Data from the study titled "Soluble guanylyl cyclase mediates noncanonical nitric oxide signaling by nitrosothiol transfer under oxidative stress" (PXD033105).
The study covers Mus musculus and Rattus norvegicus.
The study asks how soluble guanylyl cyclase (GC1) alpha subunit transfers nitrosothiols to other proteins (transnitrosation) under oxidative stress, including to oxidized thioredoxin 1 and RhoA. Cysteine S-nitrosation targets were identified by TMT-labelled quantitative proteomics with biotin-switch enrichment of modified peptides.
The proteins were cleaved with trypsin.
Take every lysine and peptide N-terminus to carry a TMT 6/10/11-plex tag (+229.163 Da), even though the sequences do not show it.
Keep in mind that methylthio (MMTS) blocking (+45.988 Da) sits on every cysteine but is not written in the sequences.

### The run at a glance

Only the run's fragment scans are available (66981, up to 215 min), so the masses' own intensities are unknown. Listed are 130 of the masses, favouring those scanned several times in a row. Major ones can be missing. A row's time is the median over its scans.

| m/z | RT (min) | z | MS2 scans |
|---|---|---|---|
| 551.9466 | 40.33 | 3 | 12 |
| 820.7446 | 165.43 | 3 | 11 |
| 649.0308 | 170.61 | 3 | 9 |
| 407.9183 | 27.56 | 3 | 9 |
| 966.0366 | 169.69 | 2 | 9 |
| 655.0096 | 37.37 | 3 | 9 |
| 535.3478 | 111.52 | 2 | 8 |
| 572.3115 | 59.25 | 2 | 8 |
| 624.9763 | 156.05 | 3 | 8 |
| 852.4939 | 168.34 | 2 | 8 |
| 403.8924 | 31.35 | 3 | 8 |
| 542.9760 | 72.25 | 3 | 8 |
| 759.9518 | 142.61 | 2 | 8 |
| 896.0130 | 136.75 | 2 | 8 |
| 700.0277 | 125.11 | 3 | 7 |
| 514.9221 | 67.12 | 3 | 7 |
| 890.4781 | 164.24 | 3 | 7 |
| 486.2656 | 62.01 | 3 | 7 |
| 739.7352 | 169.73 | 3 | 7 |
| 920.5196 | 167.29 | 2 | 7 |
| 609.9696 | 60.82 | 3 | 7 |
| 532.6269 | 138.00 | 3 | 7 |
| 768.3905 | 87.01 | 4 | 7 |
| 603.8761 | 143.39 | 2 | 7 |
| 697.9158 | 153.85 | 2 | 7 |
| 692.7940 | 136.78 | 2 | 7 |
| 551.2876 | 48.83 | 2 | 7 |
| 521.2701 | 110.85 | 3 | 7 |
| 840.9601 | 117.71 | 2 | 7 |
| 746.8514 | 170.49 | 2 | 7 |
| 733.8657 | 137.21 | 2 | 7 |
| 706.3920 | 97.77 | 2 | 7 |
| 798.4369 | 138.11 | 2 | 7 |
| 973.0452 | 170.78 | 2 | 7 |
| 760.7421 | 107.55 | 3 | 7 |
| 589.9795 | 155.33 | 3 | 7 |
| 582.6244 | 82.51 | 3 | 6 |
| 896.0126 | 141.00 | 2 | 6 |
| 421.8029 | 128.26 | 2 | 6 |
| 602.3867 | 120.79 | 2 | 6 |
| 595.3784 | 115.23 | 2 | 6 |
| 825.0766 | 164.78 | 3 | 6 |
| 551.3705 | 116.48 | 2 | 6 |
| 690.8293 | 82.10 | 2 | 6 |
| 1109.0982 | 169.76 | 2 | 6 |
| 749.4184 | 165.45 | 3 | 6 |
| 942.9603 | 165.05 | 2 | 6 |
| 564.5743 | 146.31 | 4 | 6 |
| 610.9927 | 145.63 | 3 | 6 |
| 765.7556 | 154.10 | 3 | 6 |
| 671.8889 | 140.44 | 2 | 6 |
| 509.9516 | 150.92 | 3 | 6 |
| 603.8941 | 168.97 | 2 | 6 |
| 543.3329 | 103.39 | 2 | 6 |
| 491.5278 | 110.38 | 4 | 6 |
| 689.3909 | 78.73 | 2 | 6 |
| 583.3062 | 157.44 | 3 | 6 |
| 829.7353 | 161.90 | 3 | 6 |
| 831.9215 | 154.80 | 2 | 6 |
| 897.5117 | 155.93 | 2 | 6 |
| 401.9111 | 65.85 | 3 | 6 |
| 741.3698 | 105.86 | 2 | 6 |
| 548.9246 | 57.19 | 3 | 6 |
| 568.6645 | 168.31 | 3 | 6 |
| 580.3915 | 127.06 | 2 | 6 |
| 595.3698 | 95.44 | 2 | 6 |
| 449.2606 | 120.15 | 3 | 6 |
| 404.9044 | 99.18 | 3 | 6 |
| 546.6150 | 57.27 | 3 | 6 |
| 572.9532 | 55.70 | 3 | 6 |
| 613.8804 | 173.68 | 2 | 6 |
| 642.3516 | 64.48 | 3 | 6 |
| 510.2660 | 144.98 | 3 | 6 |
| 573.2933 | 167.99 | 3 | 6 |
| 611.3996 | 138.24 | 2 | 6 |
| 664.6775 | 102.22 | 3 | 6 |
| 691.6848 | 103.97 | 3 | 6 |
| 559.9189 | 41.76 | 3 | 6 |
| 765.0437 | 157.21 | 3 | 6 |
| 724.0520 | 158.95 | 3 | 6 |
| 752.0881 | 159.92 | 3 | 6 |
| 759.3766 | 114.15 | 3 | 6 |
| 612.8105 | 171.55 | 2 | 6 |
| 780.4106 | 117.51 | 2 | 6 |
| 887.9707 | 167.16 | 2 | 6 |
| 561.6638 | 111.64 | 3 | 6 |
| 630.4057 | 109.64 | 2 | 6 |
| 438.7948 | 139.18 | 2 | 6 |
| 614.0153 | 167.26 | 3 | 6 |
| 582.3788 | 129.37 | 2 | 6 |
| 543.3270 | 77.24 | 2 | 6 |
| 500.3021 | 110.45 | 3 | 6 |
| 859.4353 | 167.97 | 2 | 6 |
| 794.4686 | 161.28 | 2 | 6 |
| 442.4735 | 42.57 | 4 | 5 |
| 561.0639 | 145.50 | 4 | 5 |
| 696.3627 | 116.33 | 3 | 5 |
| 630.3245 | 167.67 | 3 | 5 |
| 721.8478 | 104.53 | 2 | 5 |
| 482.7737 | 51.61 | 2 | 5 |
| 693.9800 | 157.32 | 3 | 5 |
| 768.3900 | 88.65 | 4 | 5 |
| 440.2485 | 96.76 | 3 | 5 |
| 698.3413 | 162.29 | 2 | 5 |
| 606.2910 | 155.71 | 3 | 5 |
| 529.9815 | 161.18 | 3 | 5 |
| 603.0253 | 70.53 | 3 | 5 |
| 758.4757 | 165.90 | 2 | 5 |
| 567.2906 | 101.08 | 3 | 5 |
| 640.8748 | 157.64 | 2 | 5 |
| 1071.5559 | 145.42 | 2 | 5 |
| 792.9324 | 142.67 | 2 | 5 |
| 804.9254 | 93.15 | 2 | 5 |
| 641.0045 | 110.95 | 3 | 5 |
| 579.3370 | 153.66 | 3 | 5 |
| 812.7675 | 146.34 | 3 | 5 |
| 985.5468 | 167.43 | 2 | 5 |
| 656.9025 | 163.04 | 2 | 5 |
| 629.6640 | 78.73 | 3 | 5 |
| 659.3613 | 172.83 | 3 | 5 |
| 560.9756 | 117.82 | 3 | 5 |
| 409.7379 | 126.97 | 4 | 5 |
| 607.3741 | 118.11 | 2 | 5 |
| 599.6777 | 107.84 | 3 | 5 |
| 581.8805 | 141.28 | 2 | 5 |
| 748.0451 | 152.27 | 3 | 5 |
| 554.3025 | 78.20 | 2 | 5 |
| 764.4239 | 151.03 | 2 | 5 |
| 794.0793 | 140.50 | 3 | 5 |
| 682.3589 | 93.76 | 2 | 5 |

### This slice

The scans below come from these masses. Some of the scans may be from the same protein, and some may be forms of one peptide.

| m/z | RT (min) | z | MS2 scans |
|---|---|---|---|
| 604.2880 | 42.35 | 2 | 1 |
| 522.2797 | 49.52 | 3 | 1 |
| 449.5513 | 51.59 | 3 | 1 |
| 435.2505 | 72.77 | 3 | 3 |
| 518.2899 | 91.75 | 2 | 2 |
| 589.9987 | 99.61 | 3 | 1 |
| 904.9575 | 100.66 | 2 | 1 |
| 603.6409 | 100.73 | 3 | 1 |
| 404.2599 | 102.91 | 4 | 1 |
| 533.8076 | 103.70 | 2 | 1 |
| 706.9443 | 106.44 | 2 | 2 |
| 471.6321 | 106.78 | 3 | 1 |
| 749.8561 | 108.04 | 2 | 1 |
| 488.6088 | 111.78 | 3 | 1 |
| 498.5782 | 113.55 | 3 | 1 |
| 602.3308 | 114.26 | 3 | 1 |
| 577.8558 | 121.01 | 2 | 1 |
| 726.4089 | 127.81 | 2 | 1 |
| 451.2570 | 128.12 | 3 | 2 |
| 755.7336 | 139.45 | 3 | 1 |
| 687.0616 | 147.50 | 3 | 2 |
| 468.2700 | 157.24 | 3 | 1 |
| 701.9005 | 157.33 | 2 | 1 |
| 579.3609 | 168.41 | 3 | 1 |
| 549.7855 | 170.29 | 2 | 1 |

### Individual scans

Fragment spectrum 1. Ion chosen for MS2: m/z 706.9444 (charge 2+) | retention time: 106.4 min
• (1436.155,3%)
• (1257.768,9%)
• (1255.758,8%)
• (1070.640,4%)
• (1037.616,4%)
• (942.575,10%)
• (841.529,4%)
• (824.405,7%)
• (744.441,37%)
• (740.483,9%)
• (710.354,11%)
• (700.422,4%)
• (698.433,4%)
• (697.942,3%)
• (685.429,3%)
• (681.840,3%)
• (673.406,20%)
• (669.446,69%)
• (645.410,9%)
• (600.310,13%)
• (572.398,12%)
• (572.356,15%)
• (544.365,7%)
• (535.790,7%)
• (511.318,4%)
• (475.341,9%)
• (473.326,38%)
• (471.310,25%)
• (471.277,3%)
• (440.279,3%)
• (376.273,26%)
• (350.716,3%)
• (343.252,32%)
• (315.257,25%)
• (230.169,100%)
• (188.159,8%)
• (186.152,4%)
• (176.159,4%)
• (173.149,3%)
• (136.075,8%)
Peak labels: 230.169 (intact tag) | 669.446 (y4) | 744.441 (b5) | 343.252 (b1) | 376.273 (y1) | 471.310 (b2) | 315.257 (a1) | 673.406 (b4) | 572.356 (b3) | 572.398 (y3) | 942.575 (y7) | 740.483 (y5) | 645.410 (a4) | 475.341 (y2) | 544.365 (a3) | 698.433 (precursor-NH3²⁺) | 1037.616 (b8) | 1070.640 (y8) | 841.529 (y6) | 697.942 (precursor-H2O²⁺)
Call: IQTTAPPVK (near certain)

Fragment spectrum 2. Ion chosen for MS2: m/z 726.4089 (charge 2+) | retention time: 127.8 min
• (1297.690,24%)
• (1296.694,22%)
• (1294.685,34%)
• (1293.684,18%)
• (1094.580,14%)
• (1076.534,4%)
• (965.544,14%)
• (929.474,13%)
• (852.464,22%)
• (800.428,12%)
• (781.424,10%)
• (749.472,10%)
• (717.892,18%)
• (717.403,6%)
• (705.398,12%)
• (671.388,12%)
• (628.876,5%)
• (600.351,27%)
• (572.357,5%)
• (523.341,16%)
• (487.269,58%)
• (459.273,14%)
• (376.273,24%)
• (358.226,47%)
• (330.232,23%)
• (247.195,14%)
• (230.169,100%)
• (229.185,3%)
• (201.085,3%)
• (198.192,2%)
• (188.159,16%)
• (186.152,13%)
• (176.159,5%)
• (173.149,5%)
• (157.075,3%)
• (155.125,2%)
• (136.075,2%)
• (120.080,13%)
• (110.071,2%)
Peak labels: 230.169 (intact tag) | 487.269 (b2) | 358.226 (b1) | 600.351 (b3) | 376.273 (y1) | 330.232 (a1) | 852.464 (y5) | 717.892 (precursor-NH3²⁺) | 1094.580 (y7) | 459.273 (a2) | 965.544 (y6) | 717.403 (precursor-H2O²⁺) | 572.357 (a3) | 1076.534 (b7)
Call: QELESLM(ox)K (very likely)

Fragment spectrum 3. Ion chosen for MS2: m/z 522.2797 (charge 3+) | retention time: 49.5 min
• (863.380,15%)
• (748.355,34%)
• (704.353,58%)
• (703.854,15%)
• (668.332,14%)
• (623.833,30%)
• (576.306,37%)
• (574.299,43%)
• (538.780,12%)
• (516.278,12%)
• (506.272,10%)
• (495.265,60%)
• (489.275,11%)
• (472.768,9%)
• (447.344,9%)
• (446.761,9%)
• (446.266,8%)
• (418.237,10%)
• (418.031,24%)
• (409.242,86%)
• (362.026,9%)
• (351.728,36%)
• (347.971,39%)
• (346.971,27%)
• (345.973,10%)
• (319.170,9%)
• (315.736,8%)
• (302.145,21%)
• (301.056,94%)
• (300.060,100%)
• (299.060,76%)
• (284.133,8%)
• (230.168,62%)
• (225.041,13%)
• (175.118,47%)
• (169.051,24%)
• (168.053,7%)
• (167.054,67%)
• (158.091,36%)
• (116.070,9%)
Peak labels: 409.242 (b3²⁺) | 230.168 (intact tag) | 495.265 (b5²⁺) | 175.118 (y1) | 574.299 (b7²⁺) | 576.306 (y6) | 351.728 (b2²⁺) | 158.091 (y1-NH3) | 748.355 (y8) | 623.833 (b8²⁺) | 302.145 (y3-NH3) | 863.380 (y9) | 538.780 (b6²⁺) | 516.278 (precursor-H2O³⁺) | 489.275 (y5) | 418.237 (y4) | 319.170 (y3)
Call: KDDGDSAVGSR (near certain)

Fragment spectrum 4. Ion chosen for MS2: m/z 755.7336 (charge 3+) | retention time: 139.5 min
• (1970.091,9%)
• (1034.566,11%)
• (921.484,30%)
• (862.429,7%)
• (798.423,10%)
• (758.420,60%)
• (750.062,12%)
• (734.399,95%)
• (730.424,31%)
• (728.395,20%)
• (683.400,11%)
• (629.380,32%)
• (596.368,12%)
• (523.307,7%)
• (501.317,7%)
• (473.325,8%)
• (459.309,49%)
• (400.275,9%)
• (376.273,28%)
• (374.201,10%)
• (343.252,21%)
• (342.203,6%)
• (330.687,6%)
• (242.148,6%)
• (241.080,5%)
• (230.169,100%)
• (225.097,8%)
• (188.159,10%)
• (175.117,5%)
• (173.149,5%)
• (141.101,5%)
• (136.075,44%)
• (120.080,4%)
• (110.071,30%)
Peak labels: 230.169 (intact tag) | 734.399 (precursor-CH4SO³⁺) | 758.420 (b5) | 459.309 (y2-CH4SO) | 136.075 (immonium Y) | 629.380 (b4) | 730.424 (a5) | 921.484 (b6) | 110.071 (immonium H) | 376.273 (y1) | 343.252 (b1) | 596.368 (y3-CH4SO) | 750.062 (precursor-NH3³⁺) | 683.400 (y4-CH4SO) | 1034.566 (b7) | 798.423 (y5-CH4SO) | 374.201 (y4²⁺) | 400.275 (b2) | 225.097 (int SH) | 473.325 (a3) | 501.317 (b3) | 862.429 (y5) | 523.307 (y2) | 330.687 (y3²⁺) | 242.148 (int LQ) | 342.203 (y4-CH4SO²⁺)
Call: LGTQEYLQQLDSHM(ox)K (near certain)

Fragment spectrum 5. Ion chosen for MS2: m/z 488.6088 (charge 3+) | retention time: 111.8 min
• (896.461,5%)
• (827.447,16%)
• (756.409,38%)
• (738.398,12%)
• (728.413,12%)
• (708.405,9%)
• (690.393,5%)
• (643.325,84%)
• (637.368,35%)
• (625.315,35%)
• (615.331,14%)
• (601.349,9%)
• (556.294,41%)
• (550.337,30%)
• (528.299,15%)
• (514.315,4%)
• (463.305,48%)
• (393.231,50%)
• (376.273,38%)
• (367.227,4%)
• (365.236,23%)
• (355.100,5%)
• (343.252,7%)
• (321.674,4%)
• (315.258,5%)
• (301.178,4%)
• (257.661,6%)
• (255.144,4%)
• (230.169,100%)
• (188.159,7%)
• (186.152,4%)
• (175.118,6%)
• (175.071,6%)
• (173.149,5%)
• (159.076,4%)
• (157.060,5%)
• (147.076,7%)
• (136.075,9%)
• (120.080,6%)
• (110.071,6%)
Peak labels: 230.169 (intact tag) | 643.325 (b3) | 393.231 (b1) | 463.305 (y2) | 556.294 (b2) | 376.273 (y1) | 756.409 (b4) | 637.368 (y4) | 625.315 (b3-H2O) | 550.337 (y3) | 365.236 (a1) | 827.447 (b5) | 528.299 (a2) | 615.331 (a3) | 728.413 (a4) | 738.398 (b4-H2O) | 708.405 (y5) | 136.075 (immonium Y) | 147.076 (int SS-CO) | 175.071 (int SS) | 690.393 (y5-H2O) | 157.060 (int SS-H2O) | 896.461 (b6-H2O) | 159.076 (int AS)
Call: YYSIASSSK (near certain)

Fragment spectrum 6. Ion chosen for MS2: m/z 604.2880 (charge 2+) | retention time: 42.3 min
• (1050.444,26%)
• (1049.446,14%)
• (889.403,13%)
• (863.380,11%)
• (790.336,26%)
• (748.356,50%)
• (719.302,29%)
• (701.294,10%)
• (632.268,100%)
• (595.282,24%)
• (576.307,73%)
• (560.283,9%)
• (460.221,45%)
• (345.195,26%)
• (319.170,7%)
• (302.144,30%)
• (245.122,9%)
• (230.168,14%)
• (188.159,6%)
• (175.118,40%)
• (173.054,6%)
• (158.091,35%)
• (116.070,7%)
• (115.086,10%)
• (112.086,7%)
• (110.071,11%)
Against scan 3, this peptide measures about 357.26 Da lighter. Recurring here: that scan's y1, y3, y6, y8 and y9.
Peak labels: 632.268 (b4) | 576.307 (y6) | 748.356 (y8) | 460.221 (b2) | 175.118 (y1) | 158.091 (y1-NH3) | 302.144 (y3-NH3) | 719.302 (b5) | 345.195 (b1) | 790.336 (b6) | 595.282 (precursor-H2O²⁺) | 230.168 (intact tag) | 889.403 (b7) | 863.380 (y9) | 701.294 (b5-H2O) | 245.122 (y2-NH3) | 319.170 (y3) | 112.086 (immonium R-NH3) | 173.054 (int DG)
Call: DDGDSAVGSR (near certain)

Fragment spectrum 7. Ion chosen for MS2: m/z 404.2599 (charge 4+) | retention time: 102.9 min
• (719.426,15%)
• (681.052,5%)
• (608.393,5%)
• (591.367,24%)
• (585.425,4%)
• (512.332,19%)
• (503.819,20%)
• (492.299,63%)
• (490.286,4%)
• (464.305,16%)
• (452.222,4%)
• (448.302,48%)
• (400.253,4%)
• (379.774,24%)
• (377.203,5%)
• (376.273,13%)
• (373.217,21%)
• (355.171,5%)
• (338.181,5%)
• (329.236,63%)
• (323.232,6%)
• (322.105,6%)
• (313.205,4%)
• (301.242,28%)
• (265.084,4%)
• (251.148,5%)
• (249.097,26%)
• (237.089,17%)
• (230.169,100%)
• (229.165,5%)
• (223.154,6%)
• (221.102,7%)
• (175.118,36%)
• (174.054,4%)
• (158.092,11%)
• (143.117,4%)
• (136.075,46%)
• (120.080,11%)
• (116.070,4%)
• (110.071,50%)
Peak labels: 230.169 (intact tag) | 492.299 (b2) | 329.236 (b1) | 110.071 (immonium H) | 448.302 (y5²⁺) | 136.075 (immonium Y) | 175.118 (y1) | 301.242 (a1) | 591.367 (b3) | 379.774 (y4²⁺) | 503.819 (y6-NH3²⁺) | 512.332 (y6²⁺) | 464.305 (a2) | 719.426 (b4) | 158.092 (y1-NH3) | 323.232 (y3²⁺) | 223.154 (int HL-CO) | 251.148 (int HL)
Call: VYVQHLLKR (near certain)

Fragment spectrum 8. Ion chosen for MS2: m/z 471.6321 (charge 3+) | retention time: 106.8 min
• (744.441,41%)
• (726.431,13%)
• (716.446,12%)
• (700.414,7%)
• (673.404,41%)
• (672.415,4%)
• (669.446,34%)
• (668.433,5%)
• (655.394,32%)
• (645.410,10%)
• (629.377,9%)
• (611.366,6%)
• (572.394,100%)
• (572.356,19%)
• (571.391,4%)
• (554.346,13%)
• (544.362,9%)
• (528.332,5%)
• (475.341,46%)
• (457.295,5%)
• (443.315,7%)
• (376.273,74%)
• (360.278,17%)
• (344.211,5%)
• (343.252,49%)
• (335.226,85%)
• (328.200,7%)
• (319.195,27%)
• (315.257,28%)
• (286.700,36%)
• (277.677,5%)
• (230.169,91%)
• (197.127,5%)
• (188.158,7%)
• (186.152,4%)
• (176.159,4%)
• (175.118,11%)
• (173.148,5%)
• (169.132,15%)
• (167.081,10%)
Same neutral mass as scan 1, at another charge and at about the same time. Shared peaks include that scan's b1, b3, b4, b5, y1, y2, y3 and y4.
Peak labels: 572.394 (y3) | 230.169 (intact tag) | 335.226 (y4²⁺) | 376.273 (y1) | 343.252 (b1) | 475.341 (y2) | 744.441 (b5) | 673.404 (b4) | 286.700 (y3²⁺) | 669.446 (y4) | 655.394 (b4-H2O) | 315.257 (a1) | 572.356 (b3) | 169.132 (int PV-CO) | 554.346 (b3-H2O) | 726.431 (b5-H2O) | 716.446 (a5) | 645.410 (a4) | 544.362 (a3) | 443.315 (a2) | 197.127 (int PV)
Call: IQTTAPPVK (near certain)

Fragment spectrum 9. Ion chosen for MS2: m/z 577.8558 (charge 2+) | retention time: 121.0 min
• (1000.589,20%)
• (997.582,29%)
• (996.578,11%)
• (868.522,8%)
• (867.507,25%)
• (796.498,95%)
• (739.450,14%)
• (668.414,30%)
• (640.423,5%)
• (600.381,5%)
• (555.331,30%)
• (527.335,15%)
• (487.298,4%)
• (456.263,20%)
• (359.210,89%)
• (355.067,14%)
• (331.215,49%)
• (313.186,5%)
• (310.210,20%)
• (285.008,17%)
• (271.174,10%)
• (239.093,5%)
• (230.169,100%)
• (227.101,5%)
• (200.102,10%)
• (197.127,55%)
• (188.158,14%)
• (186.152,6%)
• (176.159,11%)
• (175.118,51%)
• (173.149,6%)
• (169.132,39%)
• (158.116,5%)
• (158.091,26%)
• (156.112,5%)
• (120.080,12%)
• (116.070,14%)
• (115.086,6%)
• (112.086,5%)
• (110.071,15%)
Peak labels: 230.169 (intact tag) | 796.498 (y7) | 359.210 (b1) | 197.127 (int PV) | 175.118 (y1) | 331.215 (a1) | 169.132 (int PV-CO) | 668.414 (b4) | 555.331 (b3) | 158.091 (y1-NH3) | 867.507 (b6) | 310.210 (int PVL) | 456.263 (b2) | 527.335 (a3) | 739.450 (b5) | 200.102 (int AQ) | 271.174 (y2-NH3) | 600.381 (y5) | 313.186 (int LAQ) | 112.086 (immonium R-NH3) | 640.423 (a4) | 487.298 (y4)
Call: EPVLAQLR (near certain)

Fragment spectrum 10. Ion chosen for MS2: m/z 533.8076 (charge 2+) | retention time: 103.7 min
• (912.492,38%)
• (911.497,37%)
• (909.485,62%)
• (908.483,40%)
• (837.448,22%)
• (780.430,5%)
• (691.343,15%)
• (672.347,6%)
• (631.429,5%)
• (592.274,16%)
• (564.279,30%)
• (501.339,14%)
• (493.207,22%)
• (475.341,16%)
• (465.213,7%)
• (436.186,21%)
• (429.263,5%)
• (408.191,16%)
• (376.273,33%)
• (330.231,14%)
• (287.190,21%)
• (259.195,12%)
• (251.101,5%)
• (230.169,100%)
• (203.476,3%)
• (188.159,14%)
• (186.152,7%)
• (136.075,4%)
Peak labels: none
Call: no reliable match

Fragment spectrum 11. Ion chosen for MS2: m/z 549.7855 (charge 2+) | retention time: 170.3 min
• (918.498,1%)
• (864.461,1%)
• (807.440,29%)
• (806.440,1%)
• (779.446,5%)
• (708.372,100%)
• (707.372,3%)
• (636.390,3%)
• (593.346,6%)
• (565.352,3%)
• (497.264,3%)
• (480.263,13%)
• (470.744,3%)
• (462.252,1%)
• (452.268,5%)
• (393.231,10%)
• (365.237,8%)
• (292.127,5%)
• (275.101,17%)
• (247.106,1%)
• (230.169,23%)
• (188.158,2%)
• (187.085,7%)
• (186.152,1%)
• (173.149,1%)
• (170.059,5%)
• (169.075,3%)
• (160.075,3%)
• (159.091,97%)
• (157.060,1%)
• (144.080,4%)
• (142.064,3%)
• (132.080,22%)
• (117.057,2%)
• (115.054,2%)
Peak labels: 708.372 (b4) | 159.091 (immonium W) | 807.440 (b5) | 230.169 (intact tag) | 480.263 (b2) | 393.231 (b1) | 365.237 (a1) | 593.346 (b3) | 452.268 (a2) | 779.446 (a5) | 292.127 (y2) | 565.352 (a3) | 462.252 (b2-H2O)
Call: YSLDVWS (near certain)

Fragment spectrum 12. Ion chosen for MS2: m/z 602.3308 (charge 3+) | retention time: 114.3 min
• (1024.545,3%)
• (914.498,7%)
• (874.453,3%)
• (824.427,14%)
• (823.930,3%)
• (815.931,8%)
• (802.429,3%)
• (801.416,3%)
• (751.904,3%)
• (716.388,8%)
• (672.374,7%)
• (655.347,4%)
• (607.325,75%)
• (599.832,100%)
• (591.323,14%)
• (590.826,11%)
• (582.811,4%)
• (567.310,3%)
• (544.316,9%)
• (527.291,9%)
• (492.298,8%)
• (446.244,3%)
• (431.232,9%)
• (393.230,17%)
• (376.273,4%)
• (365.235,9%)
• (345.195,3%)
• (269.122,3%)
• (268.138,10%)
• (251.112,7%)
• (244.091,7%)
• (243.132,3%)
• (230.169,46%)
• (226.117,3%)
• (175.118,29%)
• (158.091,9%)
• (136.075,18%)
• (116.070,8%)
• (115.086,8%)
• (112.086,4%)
Peak labels: 599.832 (y10²⁺) | 607.325 (b3) | 230.169 (intact tag) | 175.118 (y1) | 136.075 (immonium Y) | 393.230 (b1) | 591.323 (y10-NH3²⁺) | 590.826 (y10-H2O²⁺) | 158.091 (y1-NH3) | 365.235 (a1) | 431.232 (y4) | 527.291 (y5-NH3) | 544.316 (y5) | 716.388 (b10²⁺) | 815.931 (b12²⁺) | 492.298 (b2) | 672.374 (y6) | 244.091 (int DQ) | 914.498 (y8) | 112.086 (immonium R-NH3) | 655.347 (y6-NH3) | 751.904 (b11²⁺) | 446.244 (b5²⁺) | 801.416 (y7) | 243.132 (int LE) | 567.310 (b7²⁺) | 874.453 (b5-NH3)
Call: YVDQRLEQLGAQR (near certain)

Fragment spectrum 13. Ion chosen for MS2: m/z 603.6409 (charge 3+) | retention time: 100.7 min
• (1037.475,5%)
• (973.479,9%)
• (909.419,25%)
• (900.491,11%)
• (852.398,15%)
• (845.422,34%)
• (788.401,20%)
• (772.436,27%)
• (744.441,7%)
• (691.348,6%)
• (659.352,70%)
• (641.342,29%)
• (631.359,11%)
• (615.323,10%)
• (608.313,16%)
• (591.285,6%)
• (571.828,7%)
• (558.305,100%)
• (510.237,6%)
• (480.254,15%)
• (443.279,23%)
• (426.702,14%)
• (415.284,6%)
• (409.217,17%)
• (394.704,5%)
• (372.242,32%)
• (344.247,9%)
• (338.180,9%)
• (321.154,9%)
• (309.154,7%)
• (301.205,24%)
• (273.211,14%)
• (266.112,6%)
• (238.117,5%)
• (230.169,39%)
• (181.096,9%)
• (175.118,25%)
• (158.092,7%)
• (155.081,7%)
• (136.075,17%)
Peak labels: 558.305 (b4) | 659.352 (b5) | 230.169 (intact tag) | 845.422 (y8-CH4SO) | 372.242 (b2) | 641.342 (b5-H2O) | 772.436 (b6) | 175.118 (y1) | 909.419 (y8) | 301.205 (b1) | 443.279 (b3) | 788.401 (y7-CH4SO) | 409.217 (y3) | 136.075 (immonium Y) | 608.313 (y5) | 480.254 (y4) | 852.398 (y7) | 273.211 (a1) | 426.702 (y7²⁺) | 900.491 (b7) | 631.359 (a5) | 321.154 (y2-NH3) | 973.479 (y9-CH4SO) | 344.247 (a2) | 338.180 (y2) | 155.081 (int GP) | 158.092 (y1-NH3) | 744.441 (a6) | 691.348 (y6-CH4SO) | 591.285 (y5-NH3) | 415.284 (a3) | 1037.475 (y9) | 394.704 (y7-CH4SO²⁺)
Call: AAADTLQGPM(ox)QAAYR (near certain)

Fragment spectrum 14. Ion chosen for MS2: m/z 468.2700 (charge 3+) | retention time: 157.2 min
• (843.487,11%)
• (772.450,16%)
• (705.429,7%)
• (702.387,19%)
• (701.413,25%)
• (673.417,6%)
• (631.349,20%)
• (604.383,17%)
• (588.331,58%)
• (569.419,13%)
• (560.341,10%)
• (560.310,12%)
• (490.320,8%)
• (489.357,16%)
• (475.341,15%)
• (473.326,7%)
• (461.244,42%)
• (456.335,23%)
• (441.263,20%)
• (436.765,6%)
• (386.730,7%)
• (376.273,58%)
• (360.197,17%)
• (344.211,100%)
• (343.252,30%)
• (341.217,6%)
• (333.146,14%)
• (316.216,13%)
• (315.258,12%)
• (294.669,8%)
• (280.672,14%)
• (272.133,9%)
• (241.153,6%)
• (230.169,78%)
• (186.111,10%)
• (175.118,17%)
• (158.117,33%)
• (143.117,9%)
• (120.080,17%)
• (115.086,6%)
Peak labels: 344.211 (b1) | 230.169 (intact tag) | 588.331 (b3) | 461.244 (y4) | 701.413 (b4) | 441.263 (b2) | 631.349 (y6) | 702.387 (y7) | 175.118 (y1) | 120.080 (immonium F) | 360.197 (y3) | 772.450 (b5) | 316.216 (a1) | 560.310 (y5) | 843.487 (b6) | 560.341 (a3) | 272.133 (y2-NH3) | 673.417 (a4)
Call: NPFLAAVTANR (near certain)

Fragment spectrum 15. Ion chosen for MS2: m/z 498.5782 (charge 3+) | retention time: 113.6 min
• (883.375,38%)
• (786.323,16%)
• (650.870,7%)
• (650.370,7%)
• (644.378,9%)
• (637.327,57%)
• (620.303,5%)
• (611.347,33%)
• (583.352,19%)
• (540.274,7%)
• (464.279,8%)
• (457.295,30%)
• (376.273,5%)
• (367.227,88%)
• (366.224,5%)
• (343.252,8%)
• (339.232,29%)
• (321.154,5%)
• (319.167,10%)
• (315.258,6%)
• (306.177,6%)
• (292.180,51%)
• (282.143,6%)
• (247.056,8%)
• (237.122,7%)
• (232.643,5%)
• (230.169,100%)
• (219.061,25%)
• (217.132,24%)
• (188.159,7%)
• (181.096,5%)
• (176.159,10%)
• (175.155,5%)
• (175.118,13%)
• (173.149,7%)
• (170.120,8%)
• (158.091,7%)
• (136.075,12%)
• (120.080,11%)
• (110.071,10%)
Peak labels: 230.169 (intact tag) | 367.227 (b1) | 637.327 (y5) | 883.375 (y7) | 611.347 (b3) | 339.232 (a1) | 219.061 (int PC-CO) | 583.352 (a3) | 786.323 (y6) | 175.118 (y1) | 136.075 (immonium Y) | 120.080 (immonium F) | 110.071 (immonium H) | 319.167 (y5²⁺) | 247.056 (int PC) | 464.279 (b2) | 158.091 (y1-NH3) | 540.274 (y4) | 306.177 (b3²⁺) | 321.154 (y2-NH3) | 232.643 (b2²⁺) | 620.303 (y5-NH3)
Call: HPFPCPTTYR (near certain)

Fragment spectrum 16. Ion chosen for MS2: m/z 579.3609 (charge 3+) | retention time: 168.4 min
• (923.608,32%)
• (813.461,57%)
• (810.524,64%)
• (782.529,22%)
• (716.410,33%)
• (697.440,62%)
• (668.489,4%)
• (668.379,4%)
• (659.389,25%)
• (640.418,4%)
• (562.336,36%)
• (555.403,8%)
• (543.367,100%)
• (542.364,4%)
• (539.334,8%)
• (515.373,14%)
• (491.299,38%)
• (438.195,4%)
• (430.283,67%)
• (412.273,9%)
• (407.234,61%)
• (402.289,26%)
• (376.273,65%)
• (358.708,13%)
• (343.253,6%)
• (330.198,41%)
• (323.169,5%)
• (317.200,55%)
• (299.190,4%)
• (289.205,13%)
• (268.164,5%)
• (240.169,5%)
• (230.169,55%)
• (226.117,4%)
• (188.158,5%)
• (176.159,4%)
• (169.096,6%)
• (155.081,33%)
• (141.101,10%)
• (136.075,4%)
Peak labels: 543.367 (b3) | 430.283 (b2) | 376.273 (y1) | 810.524 (b6) | 697.440 (b5) | 407.234 (y6²⁺) | 813.461 (y6) | 317.200 (b1) | 230.169 (intact tag) | 330.198 (y4²⁺) | 491.299 (y2) | 562.336 (y3) | 155.081 (int PG) | 716.410 (y5) | 923.608 (b7) | 402.289 (a2) | 659.389 (y4) | 782.529 (a6) | 515.373 (a3) | 358.708 (y5²⁺) | 289.205 (a1) | 141.101 (int PA-CO) | 412.273 (b2-H2O) | 169.096 (int PA) | 268.164 (int LPG) | 323.169 (int PGPA) | 438.195 (int PGPAD) | 226.117 (int GPA) | 640.418 (b4)
Call: SLLPGLLPGPADK (near certain)

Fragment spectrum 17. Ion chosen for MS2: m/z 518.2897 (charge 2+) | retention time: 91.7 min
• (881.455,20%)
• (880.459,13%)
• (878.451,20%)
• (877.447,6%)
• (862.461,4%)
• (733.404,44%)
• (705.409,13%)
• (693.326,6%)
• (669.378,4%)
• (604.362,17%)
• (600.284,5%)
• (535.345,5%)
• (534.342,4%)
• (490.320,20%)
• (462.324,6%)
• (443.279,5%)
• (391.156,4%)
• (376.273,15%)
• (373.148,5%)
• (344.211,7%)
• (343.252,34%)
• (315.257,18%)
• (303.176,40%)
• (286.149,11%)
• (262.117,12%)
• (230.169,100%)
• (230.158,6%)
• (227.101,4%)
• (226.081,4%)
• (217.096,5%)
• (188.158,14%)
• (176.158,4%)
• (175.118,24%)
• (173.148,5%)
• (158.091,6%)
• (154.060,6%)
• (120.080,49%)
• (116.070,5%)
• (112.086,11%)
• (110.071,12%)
Peak labels: none
Call: none found

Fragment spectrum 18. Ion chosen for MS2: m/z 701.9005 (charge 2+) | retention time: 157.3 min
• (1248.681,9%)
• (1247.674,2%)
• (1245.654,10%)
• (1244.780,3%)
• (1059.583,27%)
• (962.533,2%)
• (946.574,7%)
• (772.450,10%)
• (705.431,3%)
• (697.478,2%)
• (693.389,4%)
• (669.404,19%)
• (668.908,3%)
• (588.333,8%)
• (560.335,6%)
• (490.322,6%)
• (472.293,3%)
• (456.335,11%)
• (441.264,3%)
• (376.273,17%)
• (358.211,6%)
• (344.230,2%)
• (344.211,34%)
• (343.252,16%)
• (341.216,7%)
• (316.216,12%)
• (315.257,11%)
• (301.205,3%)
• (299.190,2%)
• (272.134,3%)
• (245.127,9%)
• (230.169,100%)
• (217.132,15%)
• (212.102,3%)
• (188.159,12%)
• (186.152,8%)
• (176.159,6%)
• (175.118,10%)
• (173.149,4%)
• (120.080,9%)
The same neutral mass as scan 14, in a different charge state and at about the same time. Shared peaks include that scan's b1, b2, b3, b5 and y1.
Peak labels: 230.169 (intact tag) | 344.211 (b1) | 1059.583 (y10) | 316.216 (a1) | 772.450 (b5) | 175.118 (y1) | 120.080 (immonium F) | 588.333 (b3) | 358.211 (int PFL) | 560.335 (a3) | 693.389 (precursor-NH3²⁺) | 272.134 (y2-NH3) | 441.264 (b2) | 962.533 (y9)
Call: NPFLAAVTANR (near certain)

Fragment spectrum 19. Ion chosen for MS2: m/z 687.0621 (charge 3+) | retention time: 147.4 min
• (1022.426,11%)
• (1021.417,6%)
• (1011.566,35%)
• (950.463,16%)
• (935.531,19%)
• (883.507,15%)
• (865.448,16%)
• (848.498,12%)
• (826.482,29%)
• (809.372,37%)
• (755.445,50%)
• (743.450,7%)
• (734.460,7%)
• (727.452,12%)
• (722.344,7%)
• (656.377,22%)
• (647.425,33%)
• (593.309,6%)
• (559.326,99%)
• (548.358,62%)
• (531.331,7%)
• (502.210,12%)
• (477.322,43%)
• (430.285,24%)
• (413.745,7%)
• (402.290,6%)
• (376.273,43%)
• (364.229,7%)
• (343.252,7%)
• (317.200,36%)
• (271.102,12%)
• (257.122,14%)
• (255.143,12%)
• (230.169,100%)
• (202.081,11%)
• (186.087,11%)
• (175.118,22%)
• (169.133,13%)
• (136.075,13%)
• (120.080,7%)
Peak labels: 230.169 (intact tag) | 559.326 (b3) | 548.358 (y3) | 755.445 (b5) | 376.273 (y1) | 477.322 (y2) | 317.200 (b1) | 1011.566 (b8) | 647.425 (y4) | 826.482 (b6) | 430.285 (b2) | 656.377 (b4) | 935.531 (y7) | 883.507 (b7) | 257.122 (int AGQ) | 848.498 (y6) | 727.452 (a5) | 202.081 (int SN) | 186.087 (int GQ) | 734.460 (y5) | 531.331 (a3) | 402.290 (a2)
Call: SLEPVAGQLSNSVATK (near certain)

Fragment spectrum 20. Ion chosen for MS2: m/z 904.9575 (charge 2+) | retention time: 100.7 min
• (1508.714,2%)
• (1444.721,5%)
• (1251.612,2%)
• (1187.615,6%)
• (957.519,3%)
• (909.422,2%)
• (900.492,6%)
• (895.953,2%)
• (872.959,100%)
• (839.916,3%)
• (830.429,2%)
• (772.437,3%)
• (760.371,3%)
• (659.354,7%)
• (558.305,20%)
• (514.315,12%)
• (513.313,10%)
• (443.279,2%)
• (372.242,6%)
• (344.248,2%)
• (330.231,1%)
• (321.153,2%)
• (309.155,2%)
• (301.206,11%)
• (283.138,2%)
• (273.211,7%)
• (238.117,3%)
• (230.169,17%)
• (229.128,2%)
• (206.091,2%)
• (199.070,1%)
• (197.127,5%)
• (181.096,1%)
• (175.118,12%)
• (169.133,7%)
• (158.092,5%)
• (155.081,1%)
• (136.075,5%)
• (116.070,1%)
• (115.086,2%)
The same neutral mass as scan 13, at another charge and at about the same time. Shared peaks include scan 13's b2, b3, b4, b5, b6, b7, y1 and y8.
Peak labels: 872.959 (precursor-CH4SO²⁺) | 558.305 (b4) | 230.169 (intact tag) | 175.118 (y1) | 301.206 (b1) | 273.211 (a1) | 659.354 (b5) | 900.492 (b7) | 1187.615 (y11-CH4SO) | 372.242 (b2) | 158.092 (y1-NH3) | 136.075 (immonium Y) | 957.519 (b8) | 772.437 (b6) | 321.153 (y2-NH3) | 895.953 (precursor-H2O²⁺) | 1508.714 (y14) | 283.138 (int QGP) | 344.248 (a2) | 443.279 (b3) | 1251.612 (y11) | 909.422 (y8)
Call: AAADTLQGPM(ox)QAAYR (near certain)

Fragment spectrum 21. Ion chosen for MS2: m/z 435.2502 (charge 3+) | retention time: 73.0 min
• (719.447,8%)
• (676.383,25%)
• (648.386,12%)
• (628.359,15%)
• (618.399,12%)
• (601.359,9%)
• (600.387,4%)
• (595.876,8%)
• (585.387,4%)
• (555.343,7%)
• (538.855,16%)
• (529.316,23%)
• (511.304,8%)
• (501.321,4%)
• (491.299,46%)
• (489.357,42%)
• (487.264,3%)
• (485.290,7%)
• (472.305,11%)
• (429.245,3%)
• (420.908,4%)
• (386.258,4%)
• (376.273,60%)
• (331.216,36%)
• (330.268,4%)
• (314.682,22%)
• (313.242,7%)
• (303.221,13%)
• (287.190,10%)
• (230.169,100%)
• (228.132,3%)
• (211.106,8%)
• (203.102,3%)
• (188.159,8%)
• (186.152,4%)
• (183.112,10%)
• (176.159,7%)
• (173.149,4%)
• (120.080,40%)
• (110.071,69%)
Peak labels: 230.169 (intact tag) | 110.071 (immonium H) | 376.273 (y1) | 491.299 (y2) | 120.080 (immonium F) | 331.216 (b1) | 676.383 (b4) | 529.316 (b3) | 314.682 (y3²⁺) | 628.359 (y3) | 303.221 (a1) | 648.386 (a4) | 511.304 (b3-H2O) | 501.321 (a3) | 429.245 (precursor-H2O³⁺) | 487.264 (y6²⁺)
Call: TPTFHDK (near certain)

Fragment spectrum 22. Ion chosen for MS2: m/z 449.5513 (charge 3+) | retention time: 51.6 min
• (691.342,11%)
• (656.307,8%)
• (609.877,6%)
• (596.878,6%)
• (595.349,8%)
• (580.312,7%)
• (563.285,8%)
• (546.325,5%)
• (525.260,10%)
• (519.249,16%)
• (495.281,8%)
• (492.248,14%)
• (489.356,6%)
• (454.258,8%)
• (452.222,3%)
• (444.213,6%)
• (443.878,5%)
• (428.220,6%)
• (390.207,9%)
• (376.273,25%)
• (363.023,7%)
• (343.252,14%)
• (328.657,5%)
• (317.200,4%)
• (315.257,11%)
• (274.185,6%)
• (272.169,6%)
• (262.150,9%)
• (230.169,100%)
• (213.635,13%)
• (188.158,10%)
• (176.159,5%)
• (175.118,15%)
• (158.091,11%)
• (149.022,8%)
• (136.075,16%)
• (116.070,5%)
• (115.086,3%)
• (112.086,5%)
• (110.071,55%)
Peak labels: 230.169 (intact tag) | 110.071 (immonium H) | 519.249 (y4) | 175.118 (y1) | 343.252 (b1) | 492.248 (b2) | 158.091 (y1-NH3) | 315.257 (a1) | 691.342 (b4) | 390.207 (y3) | 262.150 (y2) | 656.307 (y5) | 563.285 (b3) | 444.213 (precursor-NH3³⁺ isotope) | 443.878 (precursor-NH3³⁺) | 112.086 (immonium R-NH3) | 328.657 (y5²⁺)
Call: ICAQHEQSR (near certain)

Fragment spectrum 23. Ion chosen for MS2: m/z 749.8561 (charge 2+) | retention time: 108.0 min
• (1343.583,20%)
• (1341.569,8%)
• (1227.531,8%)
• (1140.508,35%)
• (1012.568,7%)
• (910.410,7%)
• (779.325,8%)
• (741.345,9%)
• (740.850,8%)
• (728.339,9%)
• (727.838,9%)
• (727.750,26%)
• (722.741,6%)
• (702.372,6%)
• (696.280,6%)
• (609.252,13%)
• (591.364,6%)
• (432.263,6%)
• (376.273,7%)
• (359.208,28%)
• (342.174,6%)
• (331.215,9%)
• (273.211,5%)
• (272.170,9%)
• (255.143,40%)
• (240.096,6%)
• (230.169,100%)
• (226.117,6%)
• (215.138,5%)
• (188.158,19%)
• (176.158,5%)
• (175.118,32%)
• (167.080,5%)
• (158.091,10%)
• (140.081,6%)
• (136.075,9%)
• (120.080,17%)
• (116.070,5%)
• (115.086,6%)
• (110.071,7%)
Peak labels: 230.169 (intact tag) | 255.143 (y2-NH3) | 1140.508 (b8) | 175.118 (y1) | 359.208 (b1) | 609.252 (b3) | 158.091 (y1-NH3) | 331.215 (a1) | 272.170 (y2) | 741.345 (precursor-NH3²⁺) | 740.850 (precursor-H2O²⁺) | 1227.531 (b9) | 779.325 (b5-H2O) | 910.410 (b6) | 696.280 (b4) | 432.263 (a2) | 702.372 (y6) | 342.174 (y3-NH3) | 215.138 (int TL)
Call: ETCSTLTESPR (near certain)

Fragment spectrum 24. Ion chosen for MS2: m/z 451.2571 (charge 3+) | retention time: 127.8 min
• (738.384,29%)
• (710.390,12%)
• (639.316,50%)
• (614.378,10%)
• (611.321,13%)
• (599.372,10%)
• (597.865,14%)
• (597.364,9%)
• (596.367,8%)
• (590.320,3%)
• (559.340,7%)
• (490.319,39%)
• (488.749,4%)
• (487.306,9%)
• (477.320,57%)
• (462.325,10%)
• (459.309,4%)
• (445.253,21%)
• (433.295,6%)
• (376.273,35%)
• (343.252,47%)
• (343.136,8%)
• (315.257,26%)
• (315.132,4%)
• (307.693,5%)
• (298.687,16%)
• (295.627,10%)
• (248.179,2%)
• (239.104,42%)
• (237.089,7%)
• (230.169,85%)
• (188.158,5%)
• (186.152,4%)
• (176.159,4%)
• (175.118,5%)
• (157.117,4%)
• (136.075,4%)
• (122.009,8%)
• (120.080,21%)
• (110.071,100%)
Peak labels: 110.071 (immonium H) | 230.169 (intact tag) | 477.320 (y2) | 639.316 (b3) | 343.252 (b1) | 490.319 (b2) | 376.273 (y1) | 738.384 (b4) | 315.257 (a1) | 445.253 (precursor-H2O³⁺) | 120.080 (immonium F) | 298.687 (y3-H2O²⁺) | 611.321 (a3) | 710.390 (a4) | 614.378 (y3) | 462.325 (a2) | 596.367 (y3-H2O) | 307.693 (y3²⁺) | 488.749 (b6²⁺) | 459.309 (y2-H2O)
Call: LFCVHTK (near certain)

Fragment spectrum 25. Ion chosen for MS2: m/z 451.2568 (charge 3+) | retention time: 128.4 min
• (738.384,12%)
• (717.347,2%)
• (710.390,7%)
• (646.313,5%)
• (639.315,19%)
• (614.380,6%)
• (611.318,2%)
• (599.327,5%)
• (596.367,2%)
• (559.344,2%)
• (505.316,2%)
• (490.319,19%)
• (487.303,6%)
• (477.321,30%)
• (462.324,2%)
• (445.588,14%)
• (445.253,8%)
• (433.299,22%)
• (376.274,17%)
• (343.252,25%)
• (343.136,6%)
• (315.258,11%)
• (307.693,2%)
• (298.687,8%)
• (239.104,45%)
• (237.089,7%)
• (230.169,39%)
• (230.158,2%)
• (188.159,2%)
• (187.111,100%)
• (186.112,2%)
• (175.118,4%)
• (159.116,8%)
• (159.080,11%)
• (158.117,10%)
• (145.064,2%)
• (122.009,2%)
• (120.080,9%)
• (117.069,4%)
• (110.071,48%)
Same precursor as scan 24. The peaks in common include that scan's b1, b2, b3, b4, y1, y2, y3 and y3²⁺.
Peak labels: 110.071 (immonium H) | 230.169 (intact tag) | 477.321 (y2) | 343.252 (b1) | 490.319 (b2) | 639.315 (b3) | 376.274 (y1) | 738.384 (b4) | 315.258 (a1) | 120.080 (immonium F) | 445.253 (precursor-H2O³⁺) | 298.687 (y3-H2O²⁺) | 710.390 (a4) | 614.380 (y3) | 611.318 (a3) | 307.693 (y3²⁺) | 462.324 (a2) | 230.158 (y2-H2O²⁺) | 596.367 (y3-H2O)
Call: LFCVHTK (near certain)

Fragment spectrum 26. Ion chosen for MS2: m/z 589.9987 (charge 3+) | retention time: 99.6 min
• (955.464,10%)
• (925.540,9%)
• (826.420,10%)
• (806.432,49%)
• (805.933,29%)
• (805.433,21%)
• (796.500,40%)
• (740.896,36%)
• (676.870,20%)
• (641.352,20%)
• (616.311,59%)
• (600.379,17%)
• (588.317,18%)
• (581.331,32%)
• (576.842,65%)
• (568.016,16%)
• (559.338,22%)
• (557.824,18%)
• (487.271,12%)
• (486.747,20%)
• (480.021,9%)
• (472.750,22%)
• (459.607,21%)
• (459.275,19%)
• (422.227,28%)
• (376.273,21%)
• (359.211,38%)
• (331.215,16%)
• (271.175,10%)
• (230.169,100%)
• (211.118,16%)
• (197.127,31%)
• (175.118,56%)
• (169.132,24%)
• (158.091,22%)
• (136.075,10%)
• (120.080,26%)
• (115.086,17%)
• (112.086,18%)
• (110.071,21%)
Compared with scan 9, the neutral mass is about 613.28 Da heavier. Shared peaks include that scan's b1, y1, y5 and y7.
Peak labels: 230.169 (intact tag) | 576.842 (y10²⁺) | 616.311 (b3) | 175.118 (y1) | 796.500 (y7) | 359.211 (b1) | 740.896 (b11²⁺) | 197.127 (int PV) | 422.227 (b5²⁺) | 169.132 (int PV-CO) | 158.091 (y1-NH3) | 676.870 (b10²⁺) | 641.352 (b9²⁺) | 486.747 (b6²⁺) | 459.275 (a2) | 112.086 (immonium R-NH3) | 588.317 (a3) | 600.379 (y5) | 331.215 (a1) | 487.271 (b2) | 955.464 (b6-NH3) | 826.420 (b5-NH3) | 271.175 (y2-NH3) | 925.540 (y8)
Call: EQEAREPVLAQLR (near certain)

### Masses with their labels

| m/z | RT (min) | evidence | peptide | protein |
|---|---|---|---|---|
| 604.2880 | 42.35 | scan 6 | DDGDSAVGSR | Edc4 |
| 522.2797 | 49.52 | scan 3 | KDDGDSAVGSR | Edc4 |
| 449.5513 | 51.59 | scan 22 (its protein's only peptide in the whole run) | ICAQHEQSR | Pafah2 (rests on one peptide) |
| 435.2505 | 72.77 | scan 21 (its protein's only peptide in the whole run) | TPTFHDK | Cox7b (rests on one peptide) |
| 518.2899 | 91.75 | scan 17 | not assigned | - |
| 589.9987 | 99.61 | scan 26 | EQEAREPVLAQLR | Edc4 |
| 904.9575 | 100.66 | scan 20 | AAADTLQGPM(ox)QAAYR | Edc4 |
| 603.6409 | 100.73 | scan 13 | AAADTLQGPM(ox)QAAYR | Edc4 |
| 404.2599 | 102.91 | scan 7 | VYVQHLLKR | Por |
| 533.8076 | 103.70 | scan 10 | not assigned | - |
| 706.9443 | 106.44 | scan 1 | IQTTAPPVK | Por |
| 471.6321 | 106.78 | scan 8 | IQTTAPPVK | Por |
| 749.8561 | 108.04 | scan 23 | ETCSTLTESPR | Edc4 |
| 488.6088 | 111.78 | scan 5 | YYSIASSSK | Por |
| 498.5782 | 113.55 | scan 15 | HPFPCPTTYR | Por |
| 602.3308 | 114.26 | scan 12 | YVDQRLEQLGAQR | Por |
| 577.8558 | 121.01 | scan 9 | EPVLAQLR | Edc4 |
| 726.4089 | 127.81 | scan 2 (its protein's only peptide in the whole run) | QELESLM(ox)K | Lzts1 (rests on one peptide) |
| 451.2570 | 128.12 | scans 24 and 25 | LFCVHTK | Edc4 |
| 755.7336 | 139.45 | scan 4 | LGTQEYLQQLDSHM(ox)K | Edc4 |
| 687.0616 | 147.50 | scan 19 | SLEPVAGQLSNSVATK | Edc4 |
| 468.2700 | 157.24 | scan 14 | NPFLAAVTANR | Por |
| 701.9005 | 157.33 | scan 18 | NPFLAAVTANR | Por |
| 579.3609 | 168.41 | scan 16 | SLLPGLLPGPADK | Edc4 |
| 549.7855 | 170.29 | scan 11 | YSLDVWS | Por |

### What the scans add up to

- Scans 1, 5, 7, 8, 11, 12, 14, 15 and 18: 7 peptides of NADPH--cytochrome P450 reductase (Por, P00388, Rattus norvegicus). These scans cover residues 57-65, 187-199, 280-290, 359-368, 455-463, 603-611 and 672-678 of its 678 residues.
- Scans 3, 4, 6, 9, 13, 16, 19, 20, 23, 24, 25 and 26: 10 peptides of Enhancer of mRNA-decapping protein 4 (Edc4, Q3ZAV8, Rattus norvegicus). These scans cover residues 508-514, 684-696, 842-852, 933-943, 1064-1079, 1107-1121, 1149-1163 and 1169-1181 of its 1407 residues.